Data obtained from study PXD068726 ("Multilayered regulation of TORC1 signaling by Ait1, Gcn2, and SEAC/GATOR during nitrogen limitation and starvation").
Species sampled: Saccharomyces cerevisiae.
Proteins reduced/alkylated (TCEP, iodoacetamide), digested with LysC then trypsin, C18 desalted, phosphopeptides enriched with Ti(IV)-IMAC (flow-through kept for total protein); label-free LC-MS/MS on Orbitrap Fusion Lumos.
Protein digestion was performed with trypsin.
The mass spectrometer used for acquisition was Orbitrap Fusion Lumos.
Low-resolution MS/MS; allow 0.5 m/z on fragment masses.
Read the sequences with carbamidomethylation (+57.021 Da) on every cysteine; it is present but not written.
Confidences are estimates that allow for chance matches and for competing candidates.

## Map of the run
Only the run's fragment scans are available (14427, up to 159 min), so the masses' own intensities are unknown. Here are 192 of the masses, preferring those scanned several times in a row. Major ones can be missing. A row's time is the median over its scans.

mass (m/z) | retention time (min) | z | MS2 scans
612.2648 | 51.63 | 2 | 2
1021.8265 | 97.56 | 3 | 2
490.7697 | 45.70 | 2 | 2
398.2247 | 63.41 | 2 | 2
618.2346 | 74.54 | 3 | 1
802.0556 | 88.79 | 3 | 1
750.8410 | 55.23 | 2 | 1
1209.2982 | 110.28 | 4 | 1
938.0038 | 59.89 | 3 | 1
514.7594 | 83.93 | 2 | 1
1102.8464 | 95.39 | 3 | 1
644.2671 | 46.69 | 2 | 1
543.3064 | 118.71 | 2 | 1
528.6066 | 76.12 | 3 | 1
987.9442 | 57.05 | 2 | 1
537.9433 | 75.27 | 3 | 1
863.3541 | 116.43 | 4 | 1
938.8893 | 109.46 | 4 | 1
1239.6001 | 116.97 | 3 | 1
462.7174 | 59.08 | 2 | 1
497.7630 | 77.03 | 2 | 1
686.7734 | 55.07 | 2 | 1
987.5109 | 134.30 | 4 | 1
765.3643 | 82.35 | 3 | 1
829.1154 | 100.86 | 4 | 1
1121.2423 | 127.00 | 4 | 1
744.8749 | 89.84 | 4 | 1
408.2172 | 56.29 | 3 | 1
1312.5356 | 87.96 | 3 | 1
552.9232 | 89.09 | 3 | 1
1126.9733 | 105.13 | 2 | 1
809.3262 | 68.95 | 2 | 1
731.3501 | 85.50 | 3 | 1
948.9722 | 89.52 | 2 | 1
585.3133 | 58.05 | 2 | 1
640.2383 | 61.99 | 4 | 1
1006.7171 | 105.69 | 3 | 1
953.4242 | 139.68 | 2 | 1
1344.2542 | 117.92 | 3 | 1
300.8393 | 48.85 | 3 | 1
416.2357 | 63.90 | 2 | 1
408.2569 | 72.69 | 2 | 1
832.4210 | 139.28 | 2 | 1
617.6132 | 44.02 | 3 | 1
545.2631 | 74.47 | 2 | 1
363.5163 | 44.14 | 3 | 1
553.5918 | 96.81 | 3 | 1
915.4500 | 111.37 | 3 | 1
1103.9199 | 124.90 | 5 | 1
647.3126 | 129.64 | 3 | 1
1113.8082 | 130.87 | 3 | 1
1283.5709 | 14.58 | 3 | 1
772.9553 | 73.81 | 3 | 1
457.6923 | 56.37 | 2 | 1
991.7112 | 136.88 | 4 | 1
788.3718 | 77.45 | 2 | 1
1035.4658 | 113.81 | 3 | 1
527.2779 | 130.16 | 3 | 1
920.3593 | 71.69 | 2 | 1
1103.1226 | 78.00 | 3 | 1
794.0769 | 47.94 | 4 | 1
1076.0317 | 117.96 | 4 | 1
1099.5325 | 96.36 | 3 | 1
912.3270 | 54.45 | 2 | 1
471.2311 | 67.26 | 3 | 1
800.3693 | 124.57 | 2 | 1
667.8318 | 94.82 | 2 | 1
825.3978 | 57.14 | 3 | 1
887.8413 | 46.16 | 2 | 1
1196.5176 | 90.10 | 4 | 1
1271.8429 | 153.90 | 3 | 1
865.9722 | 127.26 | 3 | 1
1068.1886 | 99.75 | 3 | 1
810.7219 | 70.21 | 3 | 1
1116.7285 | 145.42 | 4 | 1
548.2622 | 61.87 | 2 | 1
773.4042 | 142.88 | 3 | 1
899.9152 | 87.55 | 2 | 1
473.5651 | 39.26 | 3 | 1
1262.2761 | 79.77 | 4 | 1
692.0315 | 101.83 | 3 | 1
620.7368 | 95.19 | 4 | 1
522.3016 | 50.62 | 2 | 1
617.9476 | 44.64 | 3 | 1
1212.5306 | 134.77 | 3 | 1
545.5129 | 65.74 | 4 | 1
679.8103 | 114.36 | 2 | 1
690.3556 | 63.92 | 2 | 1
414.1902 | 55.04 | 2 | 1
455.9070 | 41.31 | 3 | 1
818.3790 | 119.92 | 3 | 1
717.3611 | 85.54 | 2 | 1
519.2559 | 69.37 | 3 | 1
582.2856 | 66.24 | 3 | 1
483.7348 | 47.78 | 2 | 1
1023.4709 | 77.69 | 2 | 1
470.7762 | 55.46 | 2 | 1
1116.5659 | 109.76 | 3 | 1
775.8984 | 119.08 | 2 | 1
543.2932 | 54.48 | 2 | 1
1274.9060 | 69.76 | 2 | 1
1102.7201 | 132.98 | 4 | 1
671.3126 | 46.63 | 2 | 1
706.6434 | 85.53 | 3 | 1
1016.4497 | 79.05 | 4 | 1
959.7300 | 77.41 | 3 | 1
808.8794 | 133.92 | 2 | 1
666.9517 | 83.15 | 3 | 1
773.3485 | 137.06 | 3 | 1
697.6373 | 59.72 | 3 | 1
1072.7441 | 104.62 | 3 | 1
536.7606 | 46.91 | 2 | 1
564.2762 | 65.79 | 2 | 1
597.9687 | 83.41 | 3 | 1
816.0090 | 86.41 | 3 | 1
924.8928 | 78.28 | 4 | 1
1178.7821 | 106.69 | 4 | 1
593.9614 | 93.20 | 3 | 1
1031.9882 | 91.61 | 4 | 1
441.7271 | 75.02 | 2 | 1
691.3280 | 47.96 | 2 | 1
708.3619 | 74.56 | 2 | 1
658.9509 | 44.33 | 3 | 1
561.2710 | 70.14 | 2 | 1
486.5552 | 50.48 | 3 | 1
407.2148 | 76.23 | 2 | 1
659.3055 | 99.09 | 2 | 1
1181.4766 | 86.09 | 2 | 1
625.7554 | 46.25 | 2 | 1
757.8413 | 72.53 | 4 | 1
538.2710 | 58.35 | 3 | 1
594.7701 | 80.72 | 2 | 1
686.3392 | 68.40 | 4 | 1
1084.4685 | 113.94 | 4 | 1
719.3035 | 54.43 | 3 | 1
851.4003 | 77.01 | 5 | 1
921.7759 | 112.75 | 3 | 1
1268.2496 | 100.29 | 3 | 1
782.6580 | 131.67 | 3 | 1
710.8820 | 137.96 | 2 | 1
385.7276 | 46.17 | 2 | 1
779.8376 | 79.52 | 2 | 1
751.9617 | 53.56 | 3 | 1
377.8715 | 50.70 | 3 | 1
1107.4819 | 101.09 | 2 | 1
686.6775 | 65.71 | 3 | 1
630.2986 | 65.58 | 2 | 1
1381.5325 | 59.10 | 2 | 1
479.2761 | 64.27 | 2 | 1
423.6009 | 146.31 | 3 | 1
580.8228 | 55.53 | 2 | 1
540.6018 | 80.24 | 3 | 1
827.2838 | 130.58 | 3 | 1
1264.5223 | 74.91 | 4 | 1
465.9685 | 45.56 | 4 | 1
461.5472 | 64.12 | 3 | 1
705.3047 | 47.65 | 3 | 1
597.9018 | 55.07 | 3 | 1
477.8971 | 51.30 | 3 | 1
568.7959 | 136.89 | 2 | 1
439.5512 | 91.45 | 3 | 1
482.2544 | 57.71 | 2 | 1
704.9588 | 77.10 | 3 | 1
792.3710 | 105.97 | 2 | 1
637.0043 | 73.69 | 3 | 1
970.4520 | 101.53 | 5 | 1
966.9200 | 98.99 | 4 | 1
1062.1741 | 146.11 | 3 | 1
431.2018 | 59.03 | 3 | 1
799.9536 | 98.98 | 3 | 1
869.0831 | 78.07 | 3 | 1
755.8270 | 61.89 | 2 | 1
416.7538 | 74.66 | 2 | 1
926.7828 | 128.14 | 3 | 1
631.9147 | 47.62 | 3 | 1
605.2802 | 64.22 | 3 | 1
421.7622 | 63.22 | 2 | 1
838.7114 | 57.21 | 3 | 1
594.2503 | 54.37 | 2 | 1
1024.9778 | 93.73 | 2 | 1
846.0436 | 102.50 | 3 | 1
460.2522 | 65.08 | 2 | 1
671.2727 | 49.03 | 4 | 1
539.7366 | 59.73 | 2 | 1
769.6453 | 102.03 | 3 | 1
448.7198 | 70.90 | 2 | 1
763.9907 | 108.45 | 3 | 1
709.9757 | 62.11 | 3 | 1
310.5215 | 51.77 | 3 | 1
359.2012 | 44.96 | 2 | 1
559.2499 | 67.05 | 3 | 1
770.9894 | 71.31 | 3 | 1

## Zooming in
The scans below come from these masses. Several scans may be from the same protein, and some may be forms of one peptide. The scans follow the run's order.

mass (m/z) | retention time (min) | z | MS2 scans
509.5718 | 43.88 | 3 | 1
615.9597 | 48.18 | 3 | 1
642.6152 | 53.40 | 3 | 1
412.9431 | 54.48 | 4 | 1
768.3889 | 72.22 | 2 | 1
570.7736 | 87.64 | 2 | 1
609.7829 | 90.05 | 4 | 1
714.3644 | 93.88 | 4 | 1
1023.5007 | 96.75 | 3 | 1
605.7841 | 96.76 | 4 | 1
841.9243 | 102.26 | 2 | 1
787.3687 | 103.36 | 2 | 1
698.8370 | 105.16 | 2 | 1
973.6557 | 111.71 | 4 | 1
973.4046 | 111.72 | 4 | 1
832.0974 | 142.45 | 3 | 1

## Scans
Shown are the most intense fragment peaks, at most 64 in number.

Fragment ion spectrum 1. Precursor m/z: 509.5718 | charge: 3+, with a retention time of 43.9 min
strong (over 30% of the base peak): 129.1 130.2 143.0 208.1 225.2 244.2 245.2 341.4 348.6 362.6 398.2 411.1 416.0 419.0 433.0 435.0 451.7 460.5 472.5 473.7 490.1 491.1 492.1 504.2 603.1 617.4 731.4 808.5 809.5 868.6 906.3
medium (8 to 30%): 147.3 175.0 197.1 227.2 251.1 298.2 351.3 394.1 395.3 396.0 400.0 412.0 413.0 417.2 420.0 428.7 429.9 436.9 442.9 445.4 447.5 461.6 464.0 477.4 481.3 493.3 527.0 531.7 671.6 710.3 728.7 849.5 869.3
Peptide call: SHGS(+79.97)PIHNNQLSR
Posterior probability: 0.95
Assigned peaks:
- 435.0: y7^2 or y11^3
- 225.2: b2 or b4^2
- 617.4: y5
- 491.1: y8^2
- 731.4: y6
- 416.0: y10^3
- 868.6: y7
- 451.7: b12^3
- 197.1: a2
- 351.3: b4-98
- 175.0: y1
- 464.0: b9-98^2
- 671.6: y12-98^2

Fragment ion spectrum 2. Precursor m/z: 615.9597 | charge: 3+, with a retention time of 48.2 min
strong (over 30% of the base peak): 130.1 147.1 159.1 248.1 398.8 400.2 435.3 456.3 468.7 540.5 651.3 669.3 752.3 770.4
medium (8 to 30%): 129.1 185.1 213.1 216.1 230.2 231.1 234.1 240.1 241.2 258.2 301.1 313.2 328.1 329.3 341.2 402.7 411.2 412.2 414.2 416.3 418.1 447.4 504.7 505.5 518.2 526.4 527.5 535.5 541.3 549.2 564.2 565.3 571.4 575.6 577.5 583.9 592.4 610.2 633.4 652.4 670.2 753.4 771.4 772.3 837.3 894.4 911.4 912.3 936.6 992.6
Peptide call: KPENAETPSQTSQEATQ
Posterior probability: 0.90
Assigned peaks:
- 147.1: y1
- 770.4: b7
- 248.1: y2
- 669.3: b6
- 468.7: b9-18^2
- 771.4: b7+i
- 592.4: b11^2
- 129.1: y1-18
- 301.1: y3-18
- 670.2: b6+i
- 230.2: y2-18
- 610.2: precursor-18^3

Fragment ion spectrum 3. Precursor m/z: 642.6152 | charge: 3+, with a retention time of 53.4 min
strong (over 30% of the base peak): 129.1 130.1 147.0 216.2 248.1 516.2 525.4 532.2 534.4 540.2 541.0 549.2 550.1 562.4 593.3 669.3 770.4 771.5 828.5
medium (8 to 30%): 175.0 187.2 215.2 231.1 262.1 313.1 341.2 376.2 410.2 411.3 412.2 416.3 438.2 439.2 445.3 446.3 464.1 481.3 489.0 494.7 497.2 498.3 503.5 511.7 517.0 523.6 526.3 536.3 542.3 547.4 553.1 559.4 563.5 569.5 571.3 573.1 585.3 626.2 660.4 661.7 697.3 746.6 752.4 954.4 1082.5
Compared with scan 2, this peptide measures about 79.97 Da heavier. The peaks in common include that scan's b6, b7, y1 and y2.
Peptide call: KPENAETPSQTS(+79.97)QEATQ
Posterior probability: 0.50
Runners-up: KPENAETPSQT(+79.97)SQEATQ (0.40)
The site of the modification is ambiguous.
Assigned peaks, assuming the first:
- 147.0: y1
- 130.1: y1-17
- 770.4: b7
- 129.1: y1-18
- 248.1: y2
- 540.2: b5
- 669.3: b6
- 771.5: b7+i
- 752.4: b7-18
- 231.1: y2-17
- 1082.5: b10
- 954.4: b9

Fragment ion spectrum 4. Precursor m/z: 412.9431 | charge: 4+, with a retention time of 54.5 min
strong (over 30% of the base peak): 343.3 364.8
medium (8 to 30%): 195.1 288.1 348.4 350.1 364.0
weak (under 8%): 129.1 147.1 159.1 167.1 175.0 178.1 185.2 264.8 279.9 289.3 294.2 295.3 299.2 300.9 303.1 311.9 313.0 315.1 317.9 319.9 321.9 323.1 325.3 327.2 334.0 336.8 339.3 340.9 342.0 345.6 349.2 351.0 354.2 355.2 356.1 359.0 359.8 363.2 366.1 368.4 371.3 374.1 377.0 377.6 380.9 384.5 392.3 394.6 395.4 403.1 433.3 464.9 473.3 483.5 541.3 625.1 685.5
Peptide call: GHVLT(+79.97)PHS(+79.97)TRDIR
Posterior probability: 0.30
Runners-up: GHVLT(+79.97)PHST(+79.97)RDIR (0.30)
The site of the modification is ambiguous.
Assigned peaks, assuming the first:
- 343.3: b6^2
- 288.1: y2
- 195.1: b2
- 175.0: y1

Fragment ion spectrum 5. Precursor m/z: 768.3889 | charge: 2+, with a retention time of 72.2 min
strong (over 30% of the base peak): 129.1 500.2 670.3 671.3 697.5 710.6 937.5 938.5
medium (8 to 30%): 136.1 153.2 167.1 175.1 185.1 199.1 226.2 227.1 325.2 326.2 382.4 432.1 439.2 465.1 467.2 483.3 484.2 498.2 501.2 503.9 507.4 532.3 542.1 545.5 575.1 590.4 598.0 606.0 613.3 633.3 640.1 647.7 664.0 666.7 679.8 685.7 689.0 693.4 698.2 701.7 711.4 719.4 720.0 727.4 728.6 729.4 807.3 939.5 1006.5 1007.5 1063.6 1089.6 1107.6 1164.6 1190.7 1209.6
Peptide call: KTTTS(+79.97)PINIPGGNR
Posterior probability: 0.95
Assigned peaks:
- 500.2: y5
- 937.5: y9
- 938.5: y9+i
- 613.3: y6
- 1006.5: y10-98
- 483.3: y5-17
- 727.4: y7
- 1007.5: y10-98+i
- 719.4: precursor-98^2
- 175.1: y1
- 1190.7: b11
- 1107.6: y11-98
- 432.1: b4
- 484.2: y5-17+i

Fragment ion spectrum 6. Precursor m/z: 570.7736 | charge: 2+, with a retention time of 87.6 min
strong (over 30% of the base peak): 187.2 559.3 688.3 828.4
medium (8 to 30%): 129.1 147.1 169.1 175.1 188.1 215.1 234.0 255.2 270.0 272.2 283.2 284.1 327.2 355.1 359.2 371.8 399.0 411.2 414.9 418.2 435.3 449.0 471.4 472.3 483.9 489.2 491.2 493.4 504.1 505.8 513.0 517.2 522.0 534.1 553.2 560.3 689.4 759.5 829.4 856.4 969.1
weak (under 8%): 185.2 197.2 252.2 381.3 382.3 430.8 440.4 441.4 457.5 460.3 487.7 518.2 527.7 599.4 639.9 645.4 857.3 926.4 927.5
Peptide call: TLS(+79.97)AESLSPR
Posterior probability: 0.99
Assigned peaks:
- 187.2: a2
- 828.4: y8-98
- 559.3: y5
- 688.3: y6
- 522.0: precursor-98^2
- 272.2: y2
- 829.4: y8-98+i
- 215.1: b2
- 560.3: y5+i
- 355.1: b4-98
- 284.1: b3-98
- 359.2: y3
- 414.9: y8-98^2
- 689.4: y6+i
- 175.1: y1
- 472.3: y4
- 471.4: y9-98^2
- 255.2: y2-17
- 926.4: y8
- 382.3: b3
- 197.2: b2-18

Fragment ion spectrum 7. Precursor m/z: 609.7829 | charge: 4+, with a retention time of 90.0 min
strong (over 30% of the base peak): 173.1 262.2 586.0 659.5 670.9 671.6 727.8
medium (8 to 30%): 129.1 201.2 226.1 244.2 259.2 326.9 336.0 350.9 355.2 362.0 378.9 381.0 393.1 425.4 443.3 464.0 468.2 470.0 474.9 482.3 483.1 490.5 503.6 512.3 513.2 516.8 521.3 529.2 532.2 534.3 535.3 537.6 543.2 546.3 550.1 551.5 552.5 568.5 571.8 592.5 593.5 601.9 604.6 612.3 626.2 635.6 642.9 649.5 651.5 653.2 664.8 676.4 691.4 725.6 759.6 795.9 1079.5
Peptide call: STM(+15.99)GPQS(+79.97)PTLGILEEERHDSR
Posterior probability: 0.75
Runners-up: S(+79.97)TM(+15.99)GPQSPTLGILEEERHDSR (0.05)
The site of the modification is ambiguous.
Assigned peaks, assuming the first:
- 262.2: y2
- 670.9: y11^2
- 727.8: y12^2
- 336.0: b3 or y5^2
- 244.2: y2-18
- 393.1: b4
- 551.5: y14^3

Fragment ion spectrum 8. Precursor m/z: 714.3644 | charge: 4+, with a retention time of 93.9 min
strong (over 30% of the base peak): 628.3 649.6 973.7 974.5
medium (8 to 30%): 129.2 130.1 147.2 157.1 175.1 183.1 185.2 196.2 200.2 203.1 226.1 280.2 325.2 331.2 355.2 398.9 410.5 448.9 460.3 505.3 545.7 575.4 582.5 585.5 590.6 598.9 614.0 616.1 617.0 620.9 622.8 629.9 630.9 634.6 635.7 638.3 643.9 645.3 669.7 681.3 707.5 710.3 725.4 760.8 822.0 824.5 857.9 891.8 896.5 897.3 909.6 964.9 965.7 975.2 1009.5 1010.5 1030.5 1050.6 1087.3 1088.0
Peptide call: TTTS(+79.97)PINIPGGNRDNLIIGPHSHSFK picked at isotope +1
Posterior probability: 0.75
Runners-up: TTT(+79.97)SPINIPGGNRDNLIIGPHSHSFK picked at isotope +1 (0.10)
The site of the modification is ambiguous.
Assigned peaks, assuming the first:
- 973.7: y18^2
- 649.6: y18^3
- 1087.3: y20^2
- 175.1: a2
- 130.1: y1-17
- 129.2: y1-18
- 203.1: b2
- 896.5: y8 or y16^2
- 1009.5: y9
- 147.2: y1
- 448.9: y8^2
- 725.4: y20^3 or y6-17
- 681.3: b6
- 1010.5: y9+i

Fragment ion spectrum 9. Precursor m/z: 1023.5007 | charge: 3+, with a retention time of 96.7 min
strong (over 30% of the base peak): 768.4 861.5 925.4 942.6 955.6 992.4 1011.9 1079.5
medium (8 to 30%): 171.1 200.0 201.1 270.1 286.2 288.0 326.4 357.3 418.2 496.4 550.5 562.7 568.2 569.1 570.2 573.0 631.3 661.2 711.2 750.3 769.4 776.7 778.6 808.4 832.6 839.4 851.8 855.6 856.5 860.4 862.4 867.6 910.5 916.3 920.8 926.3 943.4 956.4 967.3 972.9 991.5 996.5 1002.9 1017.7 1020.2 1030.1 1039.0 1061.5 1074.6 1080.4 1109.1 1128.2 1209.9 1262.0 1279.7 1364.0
Peptide call: LSS(+79.97)LSASTSNISPSTSSTSISHSPTPANLR picked at isotope +1
Posterior probability: 0.55
Runners-up: LS(+79.97)SLSASTSNISPSTSSTSISHSPTPANLR picked at isotope +1 (0.10); LSSLS(+79.97)ASTSNISPSTSSTSISHSPTPANLR picked at isotope +1 (0.10); LSSLSASTSNIS(+79.97)PSTSSTSISHSPTPANLR picked at isotope +1 (0.10)
The site of the modification is ambiguous.
Assigned peaks, assuming the first:
- 1079.5: y10
- 768.4: y7
- 992.4: y9
- 855.6: y8
- 270.1: b3-98 or y2-18
- 1061.5: y10-18
- 1080.4: y10+i
- 201.1: b2
- 769.4: y7+i
- 920.8: y18^2
- 1279.7: y12
- 568.2: b5
- 288.0: y2

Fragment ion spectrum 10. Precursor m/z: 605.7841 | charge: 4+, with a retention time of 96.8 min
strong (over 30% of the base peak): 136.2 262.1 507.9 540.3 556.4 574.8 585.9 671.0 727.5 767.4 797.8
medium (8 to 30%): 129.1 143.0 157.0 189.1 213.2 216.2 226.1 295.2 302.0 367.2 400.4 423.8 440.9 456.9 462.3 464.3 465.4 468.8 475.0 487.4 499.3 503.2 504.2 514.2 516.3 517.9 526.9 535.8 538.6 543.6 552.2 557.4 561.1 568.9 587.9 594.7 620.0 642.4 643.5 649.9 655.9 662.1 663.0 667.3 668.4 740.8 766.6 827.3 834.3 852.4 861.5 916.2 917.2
Peptide call: STMGPQS(+79.97)PTLGILEEERHDSR
Posterior probability: 0.90
Assigned peaks:
- 262.1: y2
- 671.0: y11^2
- 585.9: y9^2
- 727.5: y12^2
- 189.1: b2
- 514.2: y4
- 400.4: y6^2
- 642.4: y10^2

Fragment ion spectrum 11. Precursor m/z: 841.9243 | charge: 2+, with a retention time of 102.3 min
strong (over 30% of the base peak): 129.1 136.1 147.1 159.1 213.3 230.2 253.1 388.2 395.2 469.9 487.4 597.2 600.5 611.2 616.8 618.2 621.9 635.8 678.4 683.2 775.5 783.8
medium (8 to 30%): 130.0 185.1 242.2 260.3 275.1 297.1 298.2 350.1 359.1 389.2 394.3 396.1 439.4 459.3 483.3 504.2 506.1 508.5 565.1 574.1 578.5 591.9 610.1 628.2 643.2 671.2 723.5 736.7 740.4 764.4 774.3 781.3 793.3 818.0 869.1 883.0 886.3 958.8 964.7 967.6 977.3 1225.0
Peptide call: DNLSDT(+79.97)EEVIVIKK
Posterior probability: 0.55
Runners-up: DNLS(+79.97)DTEEVIVIKK (0.45)
The site of the modification is ambiguous.
Assigned peaks, assuming the first:
- 129.1: y1-18
- 230.2: b2
- 487.4: y4
- 600.5: y5
- 147.1: y1
- 388.2: y3
- 621.9: y11-98^2
- 678.4: y12-98^2
- 275.1: y2
- 886.3: b8-98
- 578.5: y10-98^2
- 628.2: b6-98

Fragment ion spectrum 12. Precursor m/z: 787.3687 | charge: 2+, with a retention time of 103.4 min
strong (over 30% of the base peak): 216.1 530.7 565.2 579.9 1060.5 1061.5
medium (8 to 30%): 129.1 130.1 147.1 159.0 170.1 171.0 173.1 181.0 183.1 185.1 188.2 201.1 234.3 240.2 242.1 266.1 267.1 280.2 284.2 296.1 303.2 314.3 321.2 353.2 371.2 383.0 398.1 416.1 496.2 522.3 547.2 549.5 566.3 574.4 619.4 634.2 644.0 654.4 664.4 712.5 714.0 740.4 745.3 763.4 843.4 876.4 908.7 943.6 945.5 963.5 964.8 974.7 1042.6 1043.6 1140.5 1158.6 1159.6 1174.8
Peptide call: ISTNPSLES(+79.97)PFSSK
Posterior probability: 0.98
Assigned peaks:
- 1060.5: y10-98
- 565.2: y5
- 579.9: y10^2
- 530.7: y10-98^2
- 216.1: y2-18
- 763.4: y7-98
- 963.5: y9-98
- 201.1: b2
- 284.2: b3-18
- 321.2: y3
- 1158.6: y10
- 129.1: y1-18
- 183.1: b2-18
- 303.2: y3-18
- 173.1: a2
- 566.3: y5+i
- 1159.6: y10+i
- 547.2: y5-18
- 634.2: y6-98
- 876.4: y8-98
- 147.1: y1
- 1140.5: y10-18
- 416.1: b4
- 843.4: y7-18
- 234.3: y2
- 496.2: b5-17

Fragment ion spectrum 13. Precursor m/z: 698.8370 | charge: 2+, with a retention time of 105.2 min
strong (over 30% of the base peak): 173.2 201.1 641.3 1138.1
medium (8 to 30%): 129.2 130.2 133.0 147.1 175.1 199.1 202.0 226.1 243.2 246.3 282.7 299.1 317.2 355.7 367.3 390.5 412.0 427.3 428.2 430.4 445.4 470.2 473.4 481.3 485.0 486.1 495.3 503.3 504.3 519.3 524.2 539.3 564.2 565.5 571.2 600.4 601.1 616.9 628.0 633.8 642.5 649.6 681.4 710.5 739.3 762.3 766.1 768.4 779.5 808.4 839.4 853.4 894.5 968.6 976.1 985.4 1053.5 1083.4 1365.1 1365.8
Peptide call: SLLDCS(+79.97)PVQAVK
Posterior probability: 0.99
Assigned peaks:
- 173.2: a2
- 641.3: y6
- 201.1: b2
- 147.1: y1
- 317.2: y3
- 129.2: y1-18
- 445.4: y4
- 246.3: y2
- 642.5: y6+i
- 1083.4: y9
- 427.3: y4-18
- 485.0: y8^2
- 968.6: y8
- 985.4: y9-98
- 710.5: y7-98
- 853.4: b7
- 571.2: b5-18
- 1053.5: b10-98
- 808.4: y7

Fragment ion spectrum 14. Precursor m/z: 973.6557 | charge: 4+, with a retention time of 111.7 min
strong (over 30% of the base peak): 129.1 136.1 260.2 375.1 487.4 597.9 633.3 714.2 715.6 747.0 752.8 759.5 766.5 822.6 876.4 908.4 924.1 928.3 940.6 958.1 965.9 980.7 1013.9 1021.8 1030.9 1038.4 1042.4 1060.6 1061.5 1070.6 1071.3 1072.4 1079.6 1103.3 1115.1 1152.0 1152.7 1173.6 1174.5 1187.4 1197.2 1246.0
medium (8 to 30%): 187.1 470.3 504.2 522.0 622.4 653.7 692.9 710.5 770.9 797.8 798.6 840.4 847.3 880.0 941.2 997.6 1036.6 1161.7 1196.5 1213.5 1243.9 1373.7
Peptide call: EAEHMNDRS(+79.97)S(+79.97)SKSQDDDYYVSLLSPNEEEDIK picked at isotope +1
Posterior probability: 0.25
Runners-up: EAEHMNDRS(+79.97)SS(+79.97)KSQDDDYYVSLLSPNEEEDIK picked at isotope +1 (0.20); EAEHMNDRSS(+79.97)S(+79.97)KSQDDDYYVSLLSPNEEEDIK picked at isotope +1 (0.20)
The site of the modification is ambiguous.
Assigned peaks, assuming the first:
- 136.1: imm Y
- 1060.6: y9
- 1061.5: y9+i
- 1173.6: y10
- 1174.5: y10+i
- 752.8: b18^3
- 1072.4: y18^2
- 260.2: y2
- 487.4: y8^2
- 876.4: y7
- 940.6: b16-98^2
- 1079.6: b18-98^2
- 633.3: y5
- 1243.9: y21^2
- 653.7: b11-98^2
- 504.2: y4
- 1373.7: y12

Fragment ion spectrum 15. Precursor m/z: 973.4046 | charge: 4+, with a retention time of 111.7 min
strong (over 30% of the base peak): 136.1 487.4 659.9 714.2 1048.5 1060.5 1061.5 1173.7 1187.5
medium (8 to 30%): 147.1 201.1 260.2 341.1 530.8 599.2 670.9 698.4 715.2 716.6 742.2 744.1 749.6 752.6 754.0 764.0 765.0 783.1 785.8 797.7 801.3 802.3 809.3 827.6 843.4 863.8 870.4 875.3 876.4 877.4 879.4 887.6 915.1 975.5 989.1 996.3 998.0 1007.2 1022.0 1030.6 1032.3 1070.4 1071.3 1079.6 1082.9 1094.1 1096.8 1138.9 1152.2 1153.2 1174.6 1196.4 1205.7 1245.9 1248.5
Peptide call: EAEHMNDRSS(+79.97)SKS(+79.97)QDDDYYVSLLSPNEEEDIK
Posterior probability: 0.10
Runners-up: EAEHMNDRSS(+79.97)S(+79.97)KSQDDDYYVSLLSPNEEEDIK (0.10); EAEHMNDRSSS(+79.97)KS(+79.97)QDDDYYVSLLSPNEEEDIK (0.10); EAEHMNDRS(+79.97)SSKS(+79.97)QDDDYYVSLLSPNEEEDIK (0.10)
The site of the modification is ambiguous.
Assigned peaks, assuming the first:
- 1060.5: y9
- 136.1: imm Y
- 1061.5: y9+i
- 487.4: y8^2
- 1173.7: y10
- 659.9: b16^3
- 876.4: y7
- 1174.6: y10+i
- 1070.4: b9
- 1079.6: b18-98^2
- 809.3: b7-18
- 201.1: b2
- 698.4: b17^3
- 1071.3: b9+i
- 998.0: b17-98^2
- 260.2: y2
- 877.4: y7+i
- 530.8: y9^2
- 147.1: y1

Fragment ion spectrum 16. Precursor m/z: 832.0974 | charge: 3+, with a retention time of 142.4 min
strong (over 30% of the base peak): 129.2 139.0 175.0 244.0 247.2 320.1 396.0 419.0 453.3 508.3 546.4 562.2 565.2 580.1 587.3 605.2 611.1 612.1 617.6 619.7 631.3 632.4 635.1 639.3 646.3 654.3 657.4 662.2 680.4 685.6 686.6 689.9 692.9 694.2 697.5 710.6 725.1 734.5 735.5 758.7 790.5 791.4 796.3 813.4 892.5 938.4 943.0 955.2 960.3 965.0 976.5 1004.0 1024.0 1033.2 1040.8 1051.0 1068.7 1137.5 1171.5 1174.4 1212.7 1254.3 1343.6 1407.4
Peptide call: S(+79.97)LTTVQSPPLESVVSVQGSVPFR
Posterior probability: 0.45
Runners-up: SLTTVQS(+79.97)PPLESVVSVQGSVPFR (0.20); SLTT(+79.97)VQSPPLESVVSVQGSVPFR (0.10); SLT(+79.97)TVQSPPLESVVSVQGSVPFR (0.05)
The site of the modification is ambiguous.
Assigned peaks, assuming the first:
- 662.2: y6
- 419.0: y3
- 631.3: y12^2
- 1174.4: y11
- 605.2: y5
- 617.6: b11^2
- 790.5: y7
- 976.5: y9
- 710.6: b13^2 or b14-98^2
- 175.0: y1
- 796.3: b8-98

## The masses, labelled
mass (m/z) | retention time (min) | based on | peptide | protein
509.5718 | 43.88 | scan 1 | SHGS(+79.97)PIHNNQLSR | SKG6
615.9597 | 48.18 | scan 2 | KPENAETPSQTSQEATQ | ERG6
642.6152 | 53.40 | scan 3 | KPENAETPSQTS(+79.97)QEATQ (site uncertain) | ERG6
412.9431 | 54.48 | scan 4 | GHVLT(+79.97)PHS(+79.97)TRDIR (only a guess) | LDB19, if the peptide is right
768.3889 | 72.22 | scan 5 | KTTTS(+79.97)PINIPGGNR | PCL7
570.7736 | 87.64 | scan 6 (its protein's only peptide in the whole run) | TLS(+79.97)AESLSPR | BAG7 (rests on one peptide)
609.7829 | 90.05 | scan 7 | STM(+15.99)GPQS(+79.97)PTLGILEEERHDSR (site uncertain) | MBP1
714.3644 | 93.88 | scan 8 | TTTS(+79.97)PINIPGGNRDNLIIGPHSHSFK picked at isotope +1 (site uncertain) | PCL7
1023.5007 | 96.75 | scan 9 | LSS(+79.97)LSASTSNISPSTSSTSISHSPTPANLR picked at isotope +1 (uncertain) | LDB19, if the peptide is right
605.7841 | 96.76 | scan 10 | STMGPQS(+79.97)PTLGILEEERHDSR | MBP1
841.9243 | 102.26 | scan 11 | DNLSDT(+79.97)EEVIVIKK (site uncertain) | APL5
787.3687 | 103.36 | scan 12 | ISTNPSLES(+79.97)PFSSK | PCL7
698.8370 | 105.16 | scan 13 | SLLDCS(+79.97)PVQAVK | PCL7
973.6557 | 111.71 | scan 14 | EAEHMNDRS(+79.97)S(+79.97)SKSQDDDYYVSLLSPNEEEDIK picked at isotope +1 (only a guess) | SKG6, if the peptide is right
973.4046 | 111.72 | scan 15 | EAEHMNDRSS(+79.97)SKS(+79.97)QDDDYYVSLLSPNEEEDIK (only a guess) | SKG6, if the peptide is right
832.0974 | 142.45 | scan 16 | S(+79.97)LTTVQSPPLESVVSVQGSVPFR (site uncertain) | LDB19

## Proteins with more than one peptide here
- Scans 5, 8, 12 and 13: 4 peptides of PHO85 cyclin-7 (PCL7, P40186). These scans cover residues 9-35 and 50-75 of its 285 residues.